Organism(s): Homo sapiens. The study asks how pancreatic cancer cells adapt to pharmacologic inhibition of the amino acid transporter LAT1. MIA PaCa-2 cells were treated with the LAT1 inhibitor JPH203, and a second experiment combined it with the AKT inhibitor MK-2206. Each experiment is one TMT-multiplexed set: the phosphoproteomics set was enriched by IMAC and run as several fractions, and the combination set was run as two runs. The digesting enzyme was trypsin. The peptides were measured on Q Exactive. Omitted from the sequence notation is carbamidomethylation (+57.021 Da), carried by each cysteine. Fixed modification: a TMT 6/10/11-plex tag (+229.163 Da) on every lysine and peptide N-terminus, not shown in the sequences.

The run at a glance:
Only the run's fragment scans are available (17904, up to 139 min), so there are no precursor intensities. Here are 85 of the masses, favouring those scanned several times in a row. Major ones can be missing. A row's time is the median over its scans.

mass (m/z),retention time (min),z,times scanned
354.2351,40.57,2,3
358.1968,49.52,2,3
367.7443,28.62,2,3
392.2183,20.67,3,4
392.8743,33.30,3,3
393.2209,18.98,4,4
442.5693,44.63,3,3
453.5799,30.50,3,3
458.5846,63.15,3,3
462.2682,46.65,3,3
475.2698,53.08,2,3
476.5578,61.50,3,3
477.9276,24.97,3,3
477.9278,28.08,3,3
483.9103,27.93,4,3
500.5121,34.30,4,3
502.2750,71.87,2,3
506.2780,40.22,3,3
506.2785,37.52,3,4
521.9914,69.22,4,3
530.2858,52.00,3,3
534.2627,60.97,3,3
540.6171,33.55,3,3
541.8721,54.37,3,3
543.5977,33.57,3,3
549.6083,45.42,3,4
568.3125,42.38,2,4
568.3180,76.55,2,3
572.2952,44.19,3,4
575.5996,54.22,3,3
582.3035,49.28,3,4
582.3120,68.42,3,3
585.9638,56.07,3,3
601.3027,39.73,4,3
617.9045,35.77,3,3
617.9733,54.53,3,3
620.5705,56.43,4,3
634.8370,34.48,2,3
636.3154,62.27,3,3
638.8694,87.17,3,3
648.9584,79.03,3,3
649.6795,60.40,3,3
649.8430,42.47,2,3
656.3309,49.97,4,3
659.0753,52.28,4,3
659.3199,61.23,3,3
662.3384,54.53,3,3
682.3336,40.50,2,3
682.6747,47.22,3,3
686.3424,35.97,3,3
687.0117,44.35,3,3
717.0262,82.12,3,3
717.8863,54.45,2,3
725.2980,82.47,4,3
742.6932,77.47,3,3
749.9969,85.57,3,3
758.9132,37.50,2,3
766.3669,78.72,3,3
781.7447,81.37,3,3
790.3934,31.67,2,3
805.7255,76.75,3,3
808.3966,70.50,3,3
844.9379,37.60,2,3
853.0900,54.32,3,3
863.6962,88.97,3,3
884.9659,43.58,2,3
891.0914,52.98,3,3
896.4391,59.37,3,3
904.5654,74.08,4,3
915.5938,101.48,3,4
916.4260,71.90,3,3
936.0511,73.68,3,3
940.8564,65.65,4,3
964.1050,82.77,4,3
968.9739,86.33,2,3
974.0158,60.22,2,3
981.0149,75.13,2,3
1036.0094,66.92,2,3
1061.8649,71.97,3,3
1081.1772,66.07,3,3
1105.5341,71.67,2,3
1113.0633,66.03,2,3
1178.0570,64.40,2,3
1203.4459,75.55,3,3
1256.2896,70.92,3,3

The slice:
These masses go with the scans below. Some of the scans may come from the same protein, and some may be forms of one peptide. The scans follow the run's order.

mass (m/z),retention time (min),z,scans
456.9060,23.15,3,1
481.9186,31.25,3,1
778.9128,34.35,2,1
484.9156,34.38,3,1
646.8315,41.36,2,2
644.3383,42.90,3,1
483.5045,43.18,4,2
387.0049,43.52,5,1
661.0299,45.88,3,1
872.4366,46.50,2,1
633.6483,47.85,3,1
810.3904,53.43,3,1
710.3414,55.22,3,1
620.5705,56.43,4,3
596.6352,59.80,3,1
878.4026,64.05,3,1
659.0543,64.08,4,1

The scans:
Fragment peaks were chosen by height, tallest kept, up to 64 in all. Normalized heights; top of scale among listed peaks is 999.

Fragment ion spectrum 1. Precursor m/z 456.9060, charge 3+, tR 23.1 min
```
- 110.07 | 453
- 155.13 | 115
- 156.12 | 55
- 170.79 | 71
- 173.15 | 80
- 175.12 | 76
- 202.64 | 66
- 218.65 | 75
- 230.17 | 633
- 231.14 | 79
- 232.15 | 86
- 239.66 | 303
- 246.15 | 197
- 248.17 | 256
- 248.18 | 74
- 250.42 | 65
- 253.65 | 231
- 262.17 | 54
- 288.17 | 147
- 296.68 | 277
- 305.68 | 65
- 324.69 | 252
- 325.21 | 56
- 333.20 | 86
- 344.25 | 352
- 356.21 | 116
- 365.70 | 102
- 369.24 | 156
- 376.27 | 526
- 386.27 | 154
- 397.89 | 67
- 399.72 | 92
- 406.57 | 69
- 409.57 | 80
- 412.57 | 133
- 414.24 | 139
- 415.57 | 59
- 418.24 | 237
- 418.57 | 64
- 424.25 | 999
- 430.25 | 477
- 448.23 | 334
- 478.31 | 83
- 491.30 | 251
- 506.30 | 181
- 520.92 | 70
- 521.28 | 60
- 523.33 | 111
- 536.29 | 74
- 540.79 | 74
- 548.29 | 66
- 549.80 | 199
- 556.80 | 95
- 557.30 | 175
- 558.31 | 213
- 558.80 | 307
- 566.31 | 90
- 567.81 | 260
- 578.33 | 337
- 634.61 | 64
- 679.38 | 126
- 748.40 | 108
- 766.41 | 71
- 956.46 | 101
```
Identified fragments: immonium H 110.07 | cleaved tag 230.17 | y2²⁺ 246.15 | b2-NH3²⁺ 253.65 | b2²⁺ 262.17 | b3-H3PO4²⁺ 296.68 | y1 376.27 | b1 386.27 | precursor-H3PO4³⁺ 424.25 | b6-H3PO4²⁺ 448.23 | y2 491.30 | b2-NH3 506.30 | b2 523.33 | y3 578.33 | y4 679.38 | y5-H3PO4 748.40
Call: RHS[Phospho]TSDK
Reliability: 90%
Other candidates: RHST[Phospho]SDK (5%)

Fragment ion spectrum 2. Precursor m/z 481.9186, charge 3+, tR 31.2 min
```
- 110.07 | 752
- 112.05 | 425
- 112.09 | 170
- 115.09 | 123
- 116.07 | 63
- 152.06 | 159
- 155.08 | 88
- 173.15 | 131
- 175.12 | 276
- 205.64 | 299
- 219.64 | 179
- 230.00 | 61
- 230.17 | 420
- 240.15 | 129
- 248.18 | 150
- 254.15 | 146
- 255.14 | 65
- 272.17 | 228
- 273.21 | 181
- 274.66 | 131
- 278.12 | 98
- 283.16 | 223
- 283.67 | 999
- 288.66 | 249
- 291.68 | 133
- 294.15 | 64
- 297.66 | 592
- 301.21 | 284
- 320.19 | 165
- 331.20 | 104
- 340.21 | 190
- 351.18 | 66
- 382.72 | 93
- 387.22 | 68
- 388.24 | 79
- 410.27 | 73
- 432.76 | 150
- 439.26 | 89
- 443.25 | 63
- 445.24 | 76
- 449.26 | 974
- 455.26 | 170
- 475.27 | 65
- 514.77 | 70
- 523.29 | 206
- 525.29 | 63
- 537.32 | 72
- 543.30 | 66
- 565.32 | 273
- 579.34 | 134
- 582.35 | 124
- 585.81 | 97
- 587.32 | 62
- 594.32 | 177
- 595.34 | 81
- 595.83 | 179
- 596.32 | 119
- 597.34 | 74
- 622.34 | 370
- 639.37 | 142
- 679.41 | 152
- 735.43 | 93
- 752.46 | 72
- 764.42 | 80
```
Identified fragments: immonium H 110.07 | immonium R-NH3 112.09 | internal GP 155.08 | y1 175.12 | b2²⁺ 219.64 | cleaved tag 230.17 | b3-H2O²⁺ 254.15 | y2-NH3 255.14 | y2 272.17 | a1 273.21 | y5-NH3²⁺ 283.16 | y5²⁺ 291.68 | b4-H3PO4²⁺ 297.66 | b1 301.21 | y6²⁺ 320.19 | b6-H3PO4²⁺ 382.72 | a2 410.27 | precursor-H3PO4³⁺ 449.26 | y10-H3PO4²⁺ 523.29 | b3 525.29 | y5-NH3 565.32 | y5 582.35 | b4-H3PO4 594.32 | y6-NH3 622.34 | y6 639.37 | y7-NH3 735.43 | y7 752.46 | b6-H3PO4 764.42
Call: AHSS[Phospho]LGPGRPR
Reliability: 80%
Other candidates: AHS[Phospho]SLGPGRPR (15%)

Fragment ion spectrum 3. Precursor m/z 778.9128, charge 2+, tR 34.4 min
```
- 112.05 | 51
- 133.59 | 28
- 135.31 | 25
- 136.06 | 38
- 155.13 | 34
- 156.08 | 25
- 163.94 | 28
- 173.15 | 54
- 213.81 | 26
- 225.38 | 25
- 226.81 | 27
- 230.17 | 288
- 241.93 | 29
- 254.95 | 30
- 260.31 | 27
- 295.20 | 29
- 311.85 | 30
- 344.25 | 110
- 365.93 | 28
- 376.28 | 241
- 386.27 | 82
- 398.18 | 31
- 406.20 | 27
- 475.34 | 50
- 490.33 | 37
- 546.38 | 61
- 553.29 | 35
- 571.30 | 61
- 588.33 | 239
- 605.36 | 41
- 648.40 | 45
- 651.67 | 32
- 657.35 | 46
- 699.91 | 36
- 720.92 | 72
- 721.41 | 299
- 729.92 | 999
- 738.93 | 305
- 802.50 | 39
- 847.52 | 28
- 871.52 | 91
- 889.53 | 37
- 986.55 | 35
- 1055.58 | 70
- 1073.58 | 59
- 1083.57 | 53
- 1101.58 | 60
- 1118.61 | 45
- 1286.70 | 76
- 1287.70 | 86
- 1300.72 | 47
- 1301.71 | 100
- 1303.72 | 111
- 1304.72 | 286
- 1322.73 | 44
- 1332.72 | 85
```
Identified fragments: cleaved tag 230.17 | y1 376.28 | b1 386.27 | y2 475.34 | y3 546.38 | b3-NH3 571.30 | b3 588.33 | b4-H3PO4 657.35 | precursor-H3PO4²⁺ 729.92 | y5 802.50 | y6-H3PO4 871.52 | y7-H3PO4 986.55 | y8-H3PO4 1073.58 | b8-H3PO4 1083.57
Call: RSDS[Phospho]QQAVK
Reliability: 99%

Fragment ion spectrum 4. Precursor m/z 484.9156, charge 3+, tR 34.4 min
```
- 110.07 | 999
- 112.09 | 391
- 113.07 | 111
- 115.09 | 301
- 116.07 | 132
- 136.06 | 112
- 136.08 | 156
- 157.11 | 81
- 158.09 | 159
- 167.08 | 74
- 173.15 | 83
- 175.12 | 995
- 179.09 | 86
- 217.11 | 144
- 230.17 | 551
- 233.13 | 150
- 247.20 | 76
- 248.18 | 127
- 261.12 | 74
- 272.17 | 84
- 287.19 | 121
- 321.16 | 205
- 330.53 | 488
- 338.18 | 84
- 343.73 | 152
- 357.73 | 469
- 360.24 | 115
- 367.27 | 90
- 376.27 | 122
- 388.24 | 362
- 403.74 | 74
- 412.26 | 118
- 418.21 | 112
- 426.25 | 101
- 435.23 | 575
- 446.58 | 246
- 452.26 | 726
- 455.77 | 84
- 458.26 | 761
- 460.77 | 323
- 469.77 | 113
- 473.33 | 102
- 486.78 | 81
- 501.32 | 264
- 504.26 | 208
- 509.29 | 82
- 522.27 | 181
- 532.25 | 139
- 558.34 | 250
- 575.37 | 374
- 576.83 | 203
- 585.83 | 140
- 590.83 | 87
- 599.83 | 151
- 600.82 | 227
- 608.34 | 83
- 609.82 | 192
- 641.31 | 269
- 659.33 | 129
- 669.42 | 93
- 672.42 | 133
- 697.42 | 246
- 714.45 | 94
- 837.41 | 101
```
Identified fragments: immonium H 110.07 | immonium R-NH3 112.09 | immonium Y 136.08 | y1-H2O 157.11 | y1-NH3 158.09 | y1 175.12 | cleaved tag 230.17 | internal PY-CO 233.13 | internal PY 261.12 | b1 287.19 | y2 338.18 | b5²⁺ 357.73 | a2 360.24 | b2 388.24 | y3-NH3 418.21 | b6²⁺ 426.25 | y3 435.23 | precursor-H3PO4³⁺ 452.26 | b7-H3PO4²⁺ 460.77 | a3 473.33 | b3 501.32 | y4-H3PO4 504.26 | b8-H3PO4²⁺ 509.29 | b4 558.34 | b9-H3PO4²⁺ 590.83 | y5-H3PO4 641.31 | b5-NH3 697.42 | b5 714.45
Call: GTLGRHS[Phospho]PYR
Reliability: 99%

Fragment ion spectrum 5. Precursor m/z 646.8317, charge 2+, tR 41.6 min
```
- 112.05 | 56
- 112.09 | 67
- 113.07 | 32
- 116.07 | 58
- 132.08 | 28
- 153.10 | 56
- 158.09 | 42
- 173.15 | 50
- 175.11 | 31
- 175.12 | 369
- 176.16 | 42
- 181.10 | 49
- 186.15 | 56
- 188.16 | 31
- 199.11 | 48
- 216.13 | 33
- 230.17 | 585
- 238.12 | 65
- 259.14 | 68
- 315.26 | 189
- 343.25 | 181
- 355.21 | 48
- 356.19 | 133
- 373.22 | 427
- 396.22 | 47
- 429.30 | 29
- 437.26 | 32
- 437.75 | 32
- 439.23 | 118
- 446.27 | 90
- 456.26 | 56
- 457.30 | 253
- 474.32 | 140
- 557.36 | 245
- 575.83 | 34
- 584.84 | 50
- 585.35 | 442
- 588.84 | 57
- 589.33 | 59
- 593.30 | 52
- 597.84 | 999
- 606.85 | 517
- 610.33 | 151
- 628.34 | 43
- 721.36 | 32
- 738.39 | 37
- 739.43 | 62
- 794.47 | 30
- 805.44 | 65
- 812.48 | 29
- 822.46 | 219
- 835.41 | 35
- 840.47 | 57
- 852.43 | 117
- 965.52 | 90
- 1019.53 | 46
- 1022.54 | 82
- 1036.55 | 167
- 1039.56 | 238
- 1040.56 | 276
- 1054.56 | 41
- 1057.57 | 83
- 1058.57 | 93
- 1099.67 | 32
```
Identified fragments: immonium R-NH3 112.09 | y1-NH3 158.09 | y1 175.12 | internal PT-H2O 181.10 | internal PT 199.11 | cleaved tag 230.17 | y2-NH3 259.14 | a1 315.26 | b1 343.25 | y3-H2O 355.21 | y3-NH3 356.19 | y3 373.22 | a2 429.30 | y4-H3PO4 456.26 | b2 457.30 | a3 557.36 | b3 585.35 | precursor-H3PO4²⁺ 597.84 | y6-H3PO4 610.33 | y7-H3PO4 738.39 | b5 739.43 | b6-H3PO4 822.46 | y8-H3PO4 852.43
Call: LNQPGT[Phospho]PTR
Reliability: 99%

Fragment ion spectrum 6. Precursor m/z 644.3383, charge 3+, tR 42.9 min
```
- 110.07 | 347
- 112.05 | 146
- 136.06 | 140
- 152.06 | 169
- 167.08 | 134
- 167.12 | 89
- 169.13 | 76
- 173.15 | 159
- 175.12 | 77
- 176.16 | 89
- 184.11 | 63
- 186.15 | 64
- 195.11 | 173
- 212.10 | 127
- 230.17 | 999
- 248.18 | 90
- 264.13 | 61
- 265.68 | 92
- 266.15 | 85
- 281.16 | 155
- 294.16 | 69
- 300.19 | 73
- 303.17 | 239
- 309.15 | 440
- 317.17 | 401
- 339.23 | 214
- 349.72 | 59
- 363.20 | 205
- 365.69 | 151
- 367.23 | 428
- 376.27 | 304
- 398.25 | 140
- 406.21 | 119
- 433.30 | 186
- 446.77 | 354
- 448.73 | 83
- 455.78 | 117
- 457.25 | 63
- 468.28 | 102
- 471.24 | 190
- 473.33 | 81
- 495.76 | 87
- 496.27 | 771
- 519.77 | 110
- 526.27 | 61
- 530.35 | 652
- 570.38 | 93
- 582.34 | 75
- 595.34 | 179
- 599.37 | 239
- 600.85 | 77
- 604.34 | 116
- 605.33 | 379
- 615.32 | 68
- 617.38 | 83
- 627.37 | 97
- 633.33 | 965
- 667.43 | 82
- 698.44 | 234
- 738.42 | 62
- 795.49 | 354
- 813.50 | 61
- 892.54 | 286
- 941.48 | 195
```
Identified fragments: immonium H 110.07 | internal PP-CO 167.12 | internal PN-CO 184.11 | internal PP 195.11 | internal PN 212.10 | cleaved tag 230.17 | y3²⁺ 265.68 | y4-H3PO4²⁺ 300.19 | internal PPN 309.15 | b3²⁺ 317.17 | a1 339.23 | y5-H3PO4²⁺ 349.72 | b4²⁺ 365.69 | b1 367.23 | y1 376.27 | y6-H3PO4²⁺ 398.25 | internal PPNP 406.21 | y2 433.30 | y7-H3PO4²⁺ 446.77 | a2 468.28 | b6²⁺ 471.24 | y7²⁺ 495.76 | b2 496.27 | b7²⁺ 519.77 | y3 530.35 | y4-H3PO4 599.37 | y10-H3PO4²⁺ 600.85 | a3 605.33 | b3-H2O 615.32 | b3 633.33 | y5-H3PO4 698.44 | y6-H3PO4 795.49 | y7-H3PO4 892.54 | b6 941.48
Call: HEHPPNPPVS[Phospho]PGK
Reliability: 99%

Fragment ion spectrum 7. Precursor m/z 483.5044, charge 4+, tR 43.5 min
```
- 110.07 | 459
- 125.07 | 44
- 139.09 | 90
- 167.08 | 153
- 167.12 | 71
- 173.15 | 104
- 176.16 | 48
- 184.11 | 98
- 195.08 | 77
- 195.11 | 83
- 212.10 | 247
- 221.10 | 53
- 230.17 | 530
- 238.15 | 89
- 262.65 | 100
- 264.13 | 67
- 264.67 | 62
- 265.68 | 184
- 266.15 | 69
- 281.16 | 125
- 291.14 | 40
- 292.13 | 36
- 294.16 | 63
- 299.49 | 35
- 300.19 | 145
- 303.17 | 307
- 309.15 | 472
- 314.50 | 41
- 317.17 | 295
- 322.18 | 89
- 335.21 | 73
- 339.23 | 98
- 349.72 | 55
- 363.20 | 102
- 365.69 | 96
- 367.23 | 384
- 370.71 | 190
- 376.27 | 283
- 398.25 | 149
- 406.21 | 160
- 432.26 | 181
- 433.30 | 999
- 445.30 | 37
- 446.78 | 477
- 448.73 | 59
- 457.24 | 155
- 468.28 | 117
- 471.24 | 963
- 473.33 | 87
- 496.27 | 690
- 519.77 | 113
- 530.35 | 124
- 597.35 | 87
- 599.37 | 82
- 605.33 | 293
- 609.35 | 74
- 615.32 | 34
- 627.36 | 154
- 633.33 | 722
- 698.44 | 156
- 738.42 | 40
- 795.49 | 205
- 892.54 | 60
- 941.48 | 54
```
Same neutral mass as scan 6, at another charge. Recurring here: scan 6's b4²⁺, b6, b6²⁺, b7²⁺, y1, y2, y3 and y3²⁺.
Identified fragments: immonium H 110.07 | internal PP-CO 167.12 | internal PN-CO 184.11 | internal PP 195.11 | internal PN 212.10 | cleaved tag 230.17 | y3²⁺ 265.68 | y4-H3PO4²⁺ 300.19 | internal PPN 309.15 | b6³⁺ 314.50 | b3²⁺ 317.17 | a1 339.23 | y5-H3PO4²⁺ 349.72 | b4²⁺ 365.69 | b1 367.23 | y1 376.27 | y6-H3PO4²⁺ 398.25 | internal PPNP 406.21 | y2 433.30 | y7-H3PO4²⁺ 446.78 | a2 468.28 | b6²⁺ 471.24 | b2 496.27 | b7²⁺ 519.77 | y3 530.35 | y4-H3PO4 599.37 | a3 605.33 | b3-H2O 615.32 | b3 633.33 | y5-H3PO4 698.44 | y6-H3PO4 795.49 | y7-H3PO4 892.54 | b6 941.48
Call: HEHPPNPPVS[Phospho]PGK
Reliability: 99%

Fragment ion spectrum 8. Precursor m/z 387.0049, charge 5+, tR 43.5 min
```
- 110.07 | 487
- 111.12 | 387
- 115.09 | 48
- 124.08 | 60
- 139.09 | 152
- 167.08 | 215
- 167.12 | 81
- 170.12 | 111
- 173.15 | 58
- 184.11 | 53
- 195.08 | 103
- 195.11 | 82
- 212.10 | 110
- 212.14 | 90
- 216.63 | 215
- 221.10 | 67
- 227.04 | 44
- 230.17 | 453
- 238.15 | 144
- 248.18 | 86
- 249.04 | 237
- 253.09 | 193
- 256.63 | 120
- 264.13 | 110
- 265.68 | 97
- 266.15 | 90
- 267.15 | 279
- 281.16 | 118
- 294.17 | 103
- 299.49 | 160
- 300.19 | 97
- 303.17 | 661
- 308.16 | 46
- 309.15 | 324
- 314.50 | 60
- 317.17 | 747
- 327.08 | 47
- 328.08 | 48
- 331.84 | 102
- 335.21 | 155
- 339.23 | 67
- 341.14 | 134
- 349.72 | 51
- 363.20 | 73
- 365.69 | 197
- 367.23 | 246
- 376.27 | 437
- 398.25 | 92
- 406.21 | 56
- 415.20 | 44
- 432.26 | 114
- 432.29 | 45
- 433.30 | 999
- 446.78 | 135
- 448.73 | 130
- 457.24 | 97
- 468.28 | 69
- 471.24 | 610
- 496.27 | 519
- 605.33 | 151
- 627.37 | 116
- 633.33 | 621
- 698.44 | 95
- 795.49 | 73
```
The same neutral mass as scan 7, in a different charge state and at about the same time. Recurring here: scan 7's b3, b3²⁺, b4²⁺, b6²⁺, b6³⁺, y1, y2 and y3²⁺.
Identified fragments: immonium H 110.07 | internal PP-CO 167.12 | internal PN-CO 184.11 | internal PP 195.11 | internal PN 212.10 | cleaved tag 230.17 | y3²⁺ 265.68 | y4-H3PO4²⁺ 300.19 | b3-H2O²⁺ 308.16 | internal PPN 309.15 | b6³⁺ 314.50 | b3²⁺ 317.17 | a1 339.23 | y5-H3PO4²⁺ 349.72 | b4²⁺ 365.69 | b1 367.23 | y1 376.27 | y6-H3PO4²⁺ 398.25 | internal PPNP 406.21 | y2 433.30 | y7-H3PO4²⁺ 446.78 | a2 468.28 | b6²⁺ 471.24 | b2 496.27 | a3 605.33 | b3 633.33 | y5-H3PO4 698.44 | y6-H3PO4 795.49
Call: HEHPPNPPVS[Phospho]PGK
Reliability: 99%

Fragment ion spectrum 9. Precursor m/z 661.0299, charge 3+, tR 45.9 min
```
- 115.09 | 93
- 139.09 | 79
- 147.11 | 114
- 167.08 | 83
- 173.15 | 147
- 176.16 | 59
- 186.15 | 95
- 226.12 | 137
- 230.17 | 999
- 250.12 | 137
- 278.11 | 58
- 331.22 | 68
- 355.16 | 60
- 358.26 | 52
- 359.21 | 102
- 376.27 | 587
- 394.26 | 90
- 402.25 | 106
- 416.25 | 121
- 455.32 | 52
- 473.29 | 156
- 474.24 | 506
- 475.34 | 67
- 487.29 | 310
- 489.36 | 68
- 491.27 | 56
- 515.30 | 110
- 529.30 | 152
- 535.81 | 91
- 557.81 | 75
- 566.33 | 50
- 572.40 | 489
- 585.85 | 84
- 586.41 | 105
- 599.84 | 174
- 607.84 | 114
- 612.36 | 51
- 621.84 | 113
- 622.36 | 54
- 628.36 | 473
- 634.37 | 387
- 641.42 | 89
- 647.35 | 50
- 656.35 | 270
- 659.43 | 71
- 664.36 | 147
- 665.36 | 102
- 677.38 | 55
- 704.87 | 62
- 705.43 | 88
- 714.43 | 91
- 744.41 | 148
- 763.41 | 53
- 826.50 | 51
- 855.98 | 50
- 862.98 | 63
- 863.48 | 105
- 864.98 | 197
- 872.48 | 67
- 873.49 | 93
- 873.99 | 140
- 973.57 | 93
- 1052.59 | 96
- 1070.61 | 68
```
Identified fragments: cleaved tag 230.17 | a1 331.22 | y1-H2O 358.26 | b1 359.21 | y1 376.27 | b3²⁺ 416.25 | b2 474.24 | y2 475.34 | b5²⁺ 529.30 | b6²⁺ 557.81 | y3 572.40 | b7²⁺ 621.84 | precursor-H3PO4³⁺ 628.36 | y4-H3PO4 641.42 | b8-H3PO4²⁺ 656.35 | b9-H3PO4²⁺ 704.87 | y9-H3PO4²⁺ 705.43 | y6-H3PO4 826.50 | y8-H3PO4 1052.59
Call: EDKPEGQS[Phospho]PVK
Reliability: 90%

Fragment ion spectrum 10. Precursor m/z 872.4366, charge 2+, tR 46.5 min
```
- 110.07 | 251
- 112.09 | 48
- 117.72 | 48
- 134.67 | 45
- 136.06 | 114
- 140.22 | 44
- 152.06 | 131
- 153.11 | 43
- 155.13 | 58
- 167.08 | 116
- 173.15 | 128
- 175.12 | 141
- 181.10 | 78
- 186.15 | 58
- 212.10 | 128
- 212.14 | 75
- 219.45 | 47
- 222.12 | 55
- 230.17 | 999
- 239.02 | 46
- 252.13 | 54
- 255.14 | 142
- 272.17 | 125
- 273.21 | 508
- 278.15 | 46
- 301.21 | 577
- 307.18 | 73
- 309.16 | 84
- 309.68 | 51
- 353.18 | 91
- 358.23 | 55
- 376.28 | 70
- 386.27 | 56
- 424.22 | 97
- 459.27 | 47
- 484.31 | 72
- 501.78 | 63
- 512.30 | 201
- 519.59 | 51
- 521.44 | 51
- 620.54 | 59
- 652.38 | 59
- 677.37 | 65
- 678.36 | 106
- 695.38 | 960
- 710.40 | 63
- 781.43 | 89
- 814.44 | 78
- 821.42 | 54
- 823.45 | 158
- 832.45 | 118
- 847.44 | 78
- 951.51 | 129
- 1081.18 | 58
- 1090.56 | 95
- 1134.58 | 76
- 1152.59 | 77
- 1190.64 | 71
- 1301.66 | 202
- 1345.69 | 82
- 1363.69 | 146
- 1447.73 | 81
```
Identified fragments: immonium R-NH3 112.09 | y1 175.12 | internal PN 212.10 | cleaved tag 230.17 | y2-NH3 255.14 | y2 272.17 | a1 273.21 | b1 301.21 | internal PNP 309.16 | internal PPAS 353.18 | internal PPASA 424.22 | a3 484.31 | b3 512.30 | y7-H2O 677.37 | y7-NH3 678.36 | y7 695.38 | b5 710.40 | b6 781.43 | precursor-H3PO4²⁺ 823.45 | b8-H3PO4 951.51 | y12-H3PO4 1134.58 | y14-H3PO4 1345.69
Call: APNPTATS[Phospho]PPASAPR
Reliability: 90%
Other candidates: APNPTAT[Phospho]SPPASAPR (10%)

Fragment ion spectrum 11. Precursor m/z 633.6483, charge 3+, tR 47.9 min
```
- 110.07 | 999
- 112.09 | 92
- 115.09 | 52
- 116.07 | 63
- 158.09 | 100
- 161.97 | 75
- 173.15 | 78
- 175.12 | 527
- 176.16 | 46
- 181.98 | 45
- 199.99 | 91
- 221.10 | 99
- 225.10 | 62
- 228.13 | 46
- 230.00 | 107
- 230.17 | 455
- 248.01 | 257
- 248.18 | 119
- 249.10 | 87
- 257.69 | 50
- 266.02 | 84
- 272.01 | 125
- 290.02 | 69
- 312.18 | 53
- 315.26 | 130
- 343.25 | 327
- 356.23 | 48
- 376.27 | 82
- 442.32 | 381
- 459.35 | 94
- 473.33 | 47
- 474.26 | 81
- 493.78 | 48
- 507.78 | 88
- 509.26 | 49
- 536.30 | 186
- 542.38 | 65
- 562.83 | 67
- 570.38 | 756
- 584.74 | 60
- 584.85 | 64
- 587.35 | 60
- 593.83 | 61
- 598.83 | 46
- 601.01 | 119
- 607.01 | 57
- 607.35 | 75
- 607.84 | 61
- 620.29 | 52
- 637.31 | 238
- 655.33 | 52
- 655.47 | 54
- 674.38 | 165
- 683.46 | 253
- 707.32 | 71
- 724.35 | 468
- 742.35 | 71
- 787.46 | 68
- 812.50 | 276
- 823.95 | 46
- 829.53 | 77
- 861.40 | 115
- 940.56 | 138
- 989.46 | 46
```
Identified fragments: immonium H 110.07 | immonium R-NH3 112.09 | y1-NH3 158.09 | y1 175.12 | internal HS 225.10 | internal VQ 228.13 | cleaved tag 230.17 | y2 312.18 | a1 315.26 | b1 343.25 | b2 442.32 | y4-H3PO4 509.26 | a3 542.38 | b3 570.38 | y6-H3PO4 637.31 | a4 655.47 | b4 683.46 | y7-H3PO4 724.35 | b5 812.50 | y8-H3PO4 861.40 | b6 940.56 | y9-H3PO4 989.46
Call: IVQIEQHSGAS[Phospho]QHR
Reliability: 85%
Other candidates: IVQIEQHS[Phospho]GASQHR (5%)

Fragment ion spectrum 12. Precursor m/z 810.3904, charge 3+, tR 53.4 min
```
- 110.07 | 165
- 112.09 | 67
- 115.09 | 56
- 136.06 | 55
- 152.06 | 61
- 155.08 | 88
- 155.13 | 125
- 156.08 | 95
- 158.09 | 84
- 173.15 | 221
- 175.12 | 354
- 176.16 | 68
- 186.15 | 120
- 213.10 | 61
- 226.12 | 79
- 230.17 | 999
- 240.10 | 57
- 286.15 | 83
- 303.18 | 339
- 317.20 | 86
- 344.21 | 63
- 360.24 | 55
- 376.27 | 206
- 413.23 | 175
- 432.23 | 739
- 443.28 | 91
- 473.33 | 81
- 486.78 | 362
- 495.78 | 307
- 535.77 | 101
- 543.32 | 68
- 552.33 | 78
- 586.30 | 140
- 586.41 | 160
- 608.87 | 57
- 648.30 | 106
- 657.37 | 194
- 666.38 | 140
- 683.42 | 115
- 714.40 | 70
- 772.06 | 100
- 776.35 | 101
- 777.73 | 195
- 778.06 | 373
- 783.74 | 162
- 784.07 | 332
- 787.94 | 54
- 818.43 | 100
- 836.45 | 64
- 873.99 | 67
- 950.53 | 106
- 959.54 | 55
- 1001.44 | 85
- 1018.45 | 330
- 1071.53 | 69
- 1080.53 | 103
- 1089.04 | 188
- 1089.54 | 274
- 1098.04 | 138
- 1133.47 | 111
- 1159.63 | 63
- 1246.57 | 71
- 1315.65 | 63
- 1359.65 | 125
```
Identified fragments: immonium R-NH3 112.09 | y1-NH3 158.09 | y1 175.12 | cleaved tag 230.17 | y2-NH3 286.15 | y2 303.18 | b2 344.21 | b3-H3PO4 413.23 | b6-H3PO4²⁺ 486.78 | b6²⁺ 535.77 | b7-H3PO4²⁺ 543.32 | b9-H3PO4²⁺ 657.37 | b10-H3PO4²⁺ 714.40 | y6 776.35 | precursor-H3PO4³⁺ 777.73 | precursor-H3PO4³⁺ iso1 778.06 | y8-NH3 1001.44 | y8 1018.45 | y9 1133.47 | y10 1246.57 | y11 1359.65
Call: GGS[Phospho]SKDLLDNQSQEEQR
Reliability: 80%
Other candidates: GGSS[Phospho]KDLLDNQSQEEQR (10%)

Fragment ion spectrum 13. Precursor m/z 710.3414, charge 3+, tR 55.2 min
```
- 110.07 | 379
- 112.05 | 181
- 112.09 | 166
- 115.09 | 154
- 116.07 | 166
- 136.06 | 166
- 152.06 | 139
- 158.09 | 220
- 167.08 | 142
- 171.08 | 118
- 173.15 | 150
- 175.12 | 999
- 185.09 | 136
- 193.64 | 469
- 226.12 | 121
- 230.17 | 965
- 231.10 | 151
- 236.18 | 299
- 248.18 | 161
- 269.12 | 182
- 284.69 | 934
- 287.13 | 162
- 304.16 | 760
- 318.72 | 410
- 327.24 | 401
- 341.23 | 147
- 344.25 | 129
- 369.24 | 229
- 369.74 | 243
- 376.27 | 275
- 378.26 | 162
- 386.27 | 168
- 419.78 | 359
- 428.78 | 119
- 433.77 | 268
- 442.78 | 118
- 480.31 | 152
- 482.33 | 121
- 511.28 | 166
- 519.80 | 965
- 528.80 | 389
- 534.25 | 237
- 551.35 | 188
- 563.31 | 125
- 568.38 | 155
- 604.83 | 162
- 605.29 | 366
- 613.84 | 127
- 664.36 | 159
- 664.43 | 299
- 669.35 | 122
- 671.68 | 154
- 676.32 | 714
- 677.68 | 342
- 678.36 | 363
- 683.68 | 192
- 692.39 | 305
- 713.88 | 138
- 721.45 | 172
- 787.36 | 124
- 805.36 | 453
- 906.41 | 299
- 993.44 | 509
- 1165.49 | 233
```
Identified fragments: immonium R-NH3 112.09 | y1-NH3 158.09 | y1 175.12 | b1²⁺ 193.64 | cleaved tag 230.17 | internal TE 231.10 | b3-H3PO4²⁺ 284.69 | y2-NH3 287.13 | y2 304.16 | b4-H3PO4²⁺ 341.23 | b5-H3PO4²⁺ 369.74 | b1 386.27 | b6-H3PO4²⁺ 433.77 | b2-NH3 482.33 | b8-H3PO4²⁺ 519.80 | y4 534.25 | b9-H3PO4²⁺ 563.31 | b3-H3PO4 568.38 | y5 605.29 | b10-H3PO4²⁺ 613.84 | y6 676.32 | precursor-H3PO4³⁺ 677.68 | b11-H3PO4²⁺ 678.36 | b12-H3PO4²⁺ 713.88 | y7-H2O 787.36 | y7 805.36 | y8 906.41 | y9 993.44 | y11 1165.49
Call: RLS[Phospho]LGQGDSTEAATEER
Reliability: 99%

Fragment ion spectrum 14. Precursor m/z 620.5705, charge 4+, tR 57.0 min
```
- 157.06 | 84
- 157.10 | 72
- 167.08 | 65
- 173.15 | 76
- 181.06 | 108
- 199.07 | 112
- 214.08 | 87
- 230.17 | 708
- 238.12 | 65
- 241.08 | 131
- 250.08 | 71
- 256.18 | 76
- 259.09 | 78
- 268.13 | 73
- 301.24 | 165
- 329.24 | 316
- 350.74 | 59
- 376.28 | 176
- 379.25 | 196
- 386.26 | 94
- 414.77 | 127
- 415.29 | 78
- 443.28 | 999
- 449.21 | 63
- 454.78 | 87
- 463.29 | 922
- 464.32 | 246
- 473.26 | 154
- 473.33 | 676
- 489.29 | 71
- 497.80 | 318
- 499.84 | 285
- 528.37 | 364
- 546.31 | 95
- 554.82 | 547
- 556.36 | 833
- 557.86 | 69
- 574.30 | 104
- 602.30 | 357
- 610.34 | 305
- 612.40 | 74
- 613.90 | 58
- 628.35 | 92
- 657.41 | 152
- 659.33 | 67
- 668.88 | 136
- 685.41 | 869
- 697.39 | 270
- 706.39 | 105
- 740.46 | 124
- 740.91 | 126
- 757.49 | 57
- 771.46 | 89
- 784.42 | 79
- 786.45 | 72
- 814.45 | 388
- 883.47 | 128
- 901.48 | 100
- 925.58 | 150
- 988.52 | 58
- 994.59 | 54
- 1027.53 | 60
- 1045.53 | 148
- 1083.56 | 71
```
Identified fragments: internal GV 157.10 | cleaved tag 230.17 | internal EE-H2O 241.08 | internal EE 259.09 | a1 301.24 | b1 329.24 | y4²⁺ 350.74 | y1 376.28 | y5²⁺ 379.25 | y6²⁺ 414.77 | a2 415.29 | b2 443.28 | y7-NH3²⁺ 454.78 | y7²⁺ 463.29 | y2 473.33 | y8-H3PO4²⁺ 497.80 | a3 528.37 | y9-H3PO4²⁺ 554.82 | b3 556.36 | y3-NH3 612.40 | a4 657.41 | y10-H2O²⁺ 659.33 | y11-H3PO4²⁺ 668.88 | b4 685.41 | y12-H3PO4²⁺ 697.39 | y5-NH3 740.46 | y13-H3PO4²⁺ 740.91 | y5 757.49 | y14-H3PO4²⁺ 784.42 | a5 786.45 | b5 814.45 | b6-H2O 883.47 | b6 901.48 | y7 925.58 | b7 988.52 | y8-H3PO4 994.59 | b8-H2O 1027.53 | b8 1045.53
Call: VNLEESSGVENS[Phospho]PAGARPK
Reliability: 99%

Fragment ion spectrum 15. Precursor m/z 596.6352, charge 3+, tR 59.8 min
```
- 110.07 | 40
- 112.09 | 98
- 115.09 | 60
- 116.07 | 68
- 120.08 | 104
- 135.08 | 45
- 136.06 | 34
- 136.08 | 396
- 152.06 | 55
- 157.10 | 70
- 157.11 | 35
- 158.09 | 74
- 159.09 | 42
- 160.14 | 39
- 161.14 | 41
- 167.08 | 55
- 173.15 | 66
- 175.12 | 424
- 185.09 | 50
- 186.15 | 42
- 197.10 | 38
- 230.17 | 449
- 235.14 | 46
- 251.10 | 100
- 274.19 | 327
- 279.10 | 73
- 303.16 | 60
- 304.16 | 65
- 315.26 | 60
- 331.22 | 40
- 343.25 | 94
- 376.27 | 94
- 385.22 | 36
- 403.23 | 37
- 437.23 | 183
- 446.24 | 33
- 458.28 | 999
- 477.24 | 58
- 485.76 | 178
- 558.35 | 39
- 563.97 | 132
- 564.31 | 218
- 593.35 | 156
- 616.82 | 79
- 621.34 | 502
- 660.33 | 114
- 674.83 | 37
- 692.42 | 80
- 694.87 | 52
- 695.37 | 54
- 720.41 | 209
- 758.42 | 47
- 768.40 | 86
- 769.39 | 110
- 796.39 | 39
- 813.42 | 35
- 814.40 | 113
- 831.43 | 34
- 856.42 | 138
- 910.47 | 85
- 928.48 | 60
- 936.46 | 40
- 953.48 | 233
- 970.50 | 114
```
Identified fragments: immonium R-NH3 112.09 | immonium Y 136.08 | internal PS-CO 157.10 | y1-H2O 157.11 | y1-NH3 158.09 | internal PS-H2O 167.08 | y1 175.12 | internal PS 185.09 | cleaved tag 230.17 | internal DY-CO 251.10 | y2 274.19 | internal DY 279.10 | a1 315.26 | b1 343.25 | y3-H2O 385.22 | y3 403.23 | y8-H3PO4²⁺ 437.23 | b2 458.28 | y9-H3PO4²⁺ 485.76 | precursor-H3PO4³⁺ 563.97 | precursor-H3PO4³⁺ iso1 564.31 | a3 593.35 | y11-H3PO4²⁺ 616.82 | b3 621.34 | a4 692.42 | b4 720.41 | y9-H3PO4 970.50
Call: LDYVPSS[Phospho]ASREVR
Reliability: 35%
Other candidates: LDYVPS[Phospho]SASREVR (35%); LDYVPSSAS[Phospho]REVR (30%)

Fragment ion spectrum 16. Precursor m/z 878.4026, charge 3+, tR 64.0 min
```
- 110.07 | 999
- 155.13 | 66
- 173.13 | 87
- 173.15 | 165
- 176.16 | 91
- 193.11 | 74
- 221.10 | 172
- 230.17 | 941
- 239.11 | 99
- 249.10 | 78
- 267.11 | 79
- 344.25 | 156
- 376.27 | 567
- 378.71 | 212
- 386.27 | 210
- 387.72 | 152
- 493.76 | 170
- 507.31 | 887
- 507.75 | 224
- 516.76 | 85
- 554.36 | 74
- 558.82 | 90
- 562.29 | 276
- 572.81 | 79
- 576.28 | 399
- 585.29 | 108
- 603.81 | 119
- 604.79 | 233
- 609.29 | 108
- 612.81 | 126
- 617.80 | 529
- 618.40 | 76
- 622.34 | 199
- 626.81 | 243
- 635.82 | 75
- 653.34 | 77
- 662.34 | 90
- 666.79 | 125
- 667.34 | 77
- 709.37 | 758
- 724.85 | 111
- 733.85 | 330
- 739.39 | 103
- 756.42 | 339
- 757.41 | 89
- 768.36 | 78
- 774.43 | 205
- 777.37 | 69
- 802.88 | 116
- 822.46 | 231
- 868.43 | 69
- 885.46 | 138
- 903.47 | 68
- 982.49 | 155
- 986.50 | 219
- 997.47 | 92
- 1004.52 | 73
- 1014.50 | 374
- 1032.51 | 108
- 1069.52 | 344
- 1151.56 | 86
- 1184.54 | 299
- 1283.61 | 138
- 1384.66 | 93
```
Identified fragments: immonium H 110.07 | cleaved tag 230.17 | internal EH-CO 239.11 | internal EH-H2O 249.10 | internal EH 267.11 | y1 376.27 | b5-H2O²⁺ 378.71 | b1 386.27 | b5²⁺ 387.72 | y2 507.31 | b7-H2O²⁺ 507.75 | b7²⁺ 516.76 | b3-H2O 554.36 | b8-H2O²⁺ 576.28 | b8²⁺ 585.29 | y3 622.34 | b9-H3PO4²⁺ 626.81 | b9-H2O²⁺ 666.79 | y4 709.37 | b11-H3PO4²⁺ 733.85 | b5-H2O 756.42 | b5-NH3 757.41 | b5 774.43 | b12-H3PO4²⁺ 777.37 | y5 822.46 | b6-H2O 885.46 | b6 903.47 | y6 982.49 | a7 1004.52 | b7-H2O 1014.50 | b7 1032.51 | y7 1069.52 | b8-H2O 1151.56 | y8 1184.54 | y9 1283.61
Call: RVSSDEEHT[Phospho]VDSCISDMK
Reliability: 95%

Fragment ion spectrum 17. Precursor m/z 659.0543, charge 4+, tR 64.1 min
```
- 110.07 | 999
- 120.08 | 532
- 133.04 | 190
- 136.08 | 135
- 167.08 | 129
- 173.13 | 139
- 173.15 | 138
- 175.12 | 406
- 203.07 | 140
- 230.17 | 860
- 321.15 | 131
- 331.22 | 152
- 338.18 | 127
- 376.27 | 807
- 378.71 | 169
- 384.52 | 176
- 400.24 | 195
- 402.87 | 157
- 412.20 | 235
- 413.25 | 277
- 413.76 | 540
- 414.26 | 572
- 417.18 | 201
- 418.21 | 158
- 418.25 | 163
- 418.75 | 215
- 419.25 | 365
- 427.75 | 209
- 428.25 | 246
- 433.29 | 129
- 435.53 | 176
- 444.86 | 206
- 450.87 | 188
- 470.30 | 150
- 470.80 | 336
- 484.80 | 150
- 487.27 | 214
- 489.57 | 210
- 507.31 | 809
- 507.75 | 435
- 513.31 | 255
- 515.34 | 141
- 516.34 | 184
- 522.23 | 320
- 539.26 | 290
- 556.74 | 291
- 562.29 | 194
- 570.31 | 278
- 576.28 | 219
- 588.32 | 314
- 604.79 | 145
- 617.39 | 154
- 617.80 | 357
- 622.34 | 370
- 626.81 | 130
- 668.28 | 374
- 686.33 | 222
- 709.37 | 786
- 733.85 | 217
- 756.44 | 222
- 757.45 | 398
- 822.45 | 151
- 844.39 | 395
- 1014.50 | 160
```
The same neutral mass as scan 16, at another charge and at about the same time. A modification may sit on another residue here, which would move the fragments between the two sites. Recurring here: that scan's y1, y2, y3, y4 and y5.
Identified fragments: immonium H 110.07 | immonium C(cam) 133.04 | cleaved tag 230.17 | internal HTV 338.18 | y1 376.27 | b5-H3PO4²⁺ 378.71 | b8³⁺ 417.18 | b9³⁺ 450.87 | y2 507.31 | b7-H3PO4²⁺ 507.75 | b11³⁺ 522.23 | b7²⁺ 556.74 | b8-H3PO4²⁺ 576.28 | y3 622.34 | b9-H3PO4²⁺ 626.81 | y4 709.37 | b11-H3PO4²⁺ 733.85 | y5 822.45 | b7-H3PO4 1014.50
Call: RVSS[Phospho]DEEHTVDSCISDMK
Reliability: 70%
Other candidates: RVS[Phospho]SDEEHTVDSCISDMK (30%)

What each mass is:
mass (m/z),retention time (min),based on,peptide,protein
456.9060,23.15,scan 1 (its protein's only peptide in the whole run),RHS[Phospho]TSDK (site uncertain),PTK7 (rests on one peptide)
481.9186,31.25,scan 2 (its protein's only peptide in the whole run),AHSS[Phospho]LGPGRPR (site uncertain),INPP5E (rests on one peptide)
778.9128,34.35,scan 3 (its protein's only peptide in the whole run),RSDS[Phospho]QQAVK,SNX17 (rests on one peptide)
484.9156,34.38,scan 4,GTLGRHS[Phospho]PYR,ABI2
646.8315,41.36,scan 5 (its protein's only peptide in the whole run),LNQPGT[Phospho]PTR,MAP2K2 (rests on one peptide)
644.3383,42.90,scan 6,HEHPPNPPVS[Phospho]PGK,ATF7IP
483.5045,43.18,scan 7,HEHPPNPPVS[Phospho]PGK,ATF7IP
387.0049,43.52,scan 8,HEHPPNPPVS[Phospho]PGK,ATF7IP
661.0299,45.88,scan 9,EDKPEGQS[Phospho]PVK,UBE2O
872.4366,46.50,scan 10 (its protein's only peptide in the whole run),APNPTATS[Phospho]PPASAPR (site uncertain),CCDC71 (rests on one peptide)
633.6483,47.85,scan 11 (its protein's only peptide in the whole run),IVQIEQHSGAS[Phospho]QHR (site uncertain),VPS13B (rests on one peptide)
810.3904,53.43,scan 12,GGS[Phospho]SKDLLDNQSQEEQR (site uncertain),EIF4G3
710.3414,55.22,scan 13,RLS[Phospho]LGQGDSTEAATEER,FAM83H
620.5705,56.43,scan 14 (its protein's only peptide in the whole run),VNLEESSGVENS[Phospho]PAGARPK,SCFD1 (rests on one peptide)
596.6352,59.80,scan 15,LDYVPSS[Phospho]ASREVR (site uncertain),FAM83H
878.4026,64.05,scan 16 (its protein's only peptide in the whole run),RVSSDEEHT[Phospho]VDSCISDMK,USP34 (rests on one peptide)
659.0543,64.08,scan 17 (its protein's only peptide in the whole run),RVSS[Phospho]DEEHTVDSCISDMK (site uncertain),USP34 (rests on one peptide)

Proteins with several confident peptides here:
- Scans 13 and 15: 2 peptides of Protein FAM83H (FAM83H, Q6ZRV2). These scans cover residues 508-520 and 1001-1017 of its 1179 residues.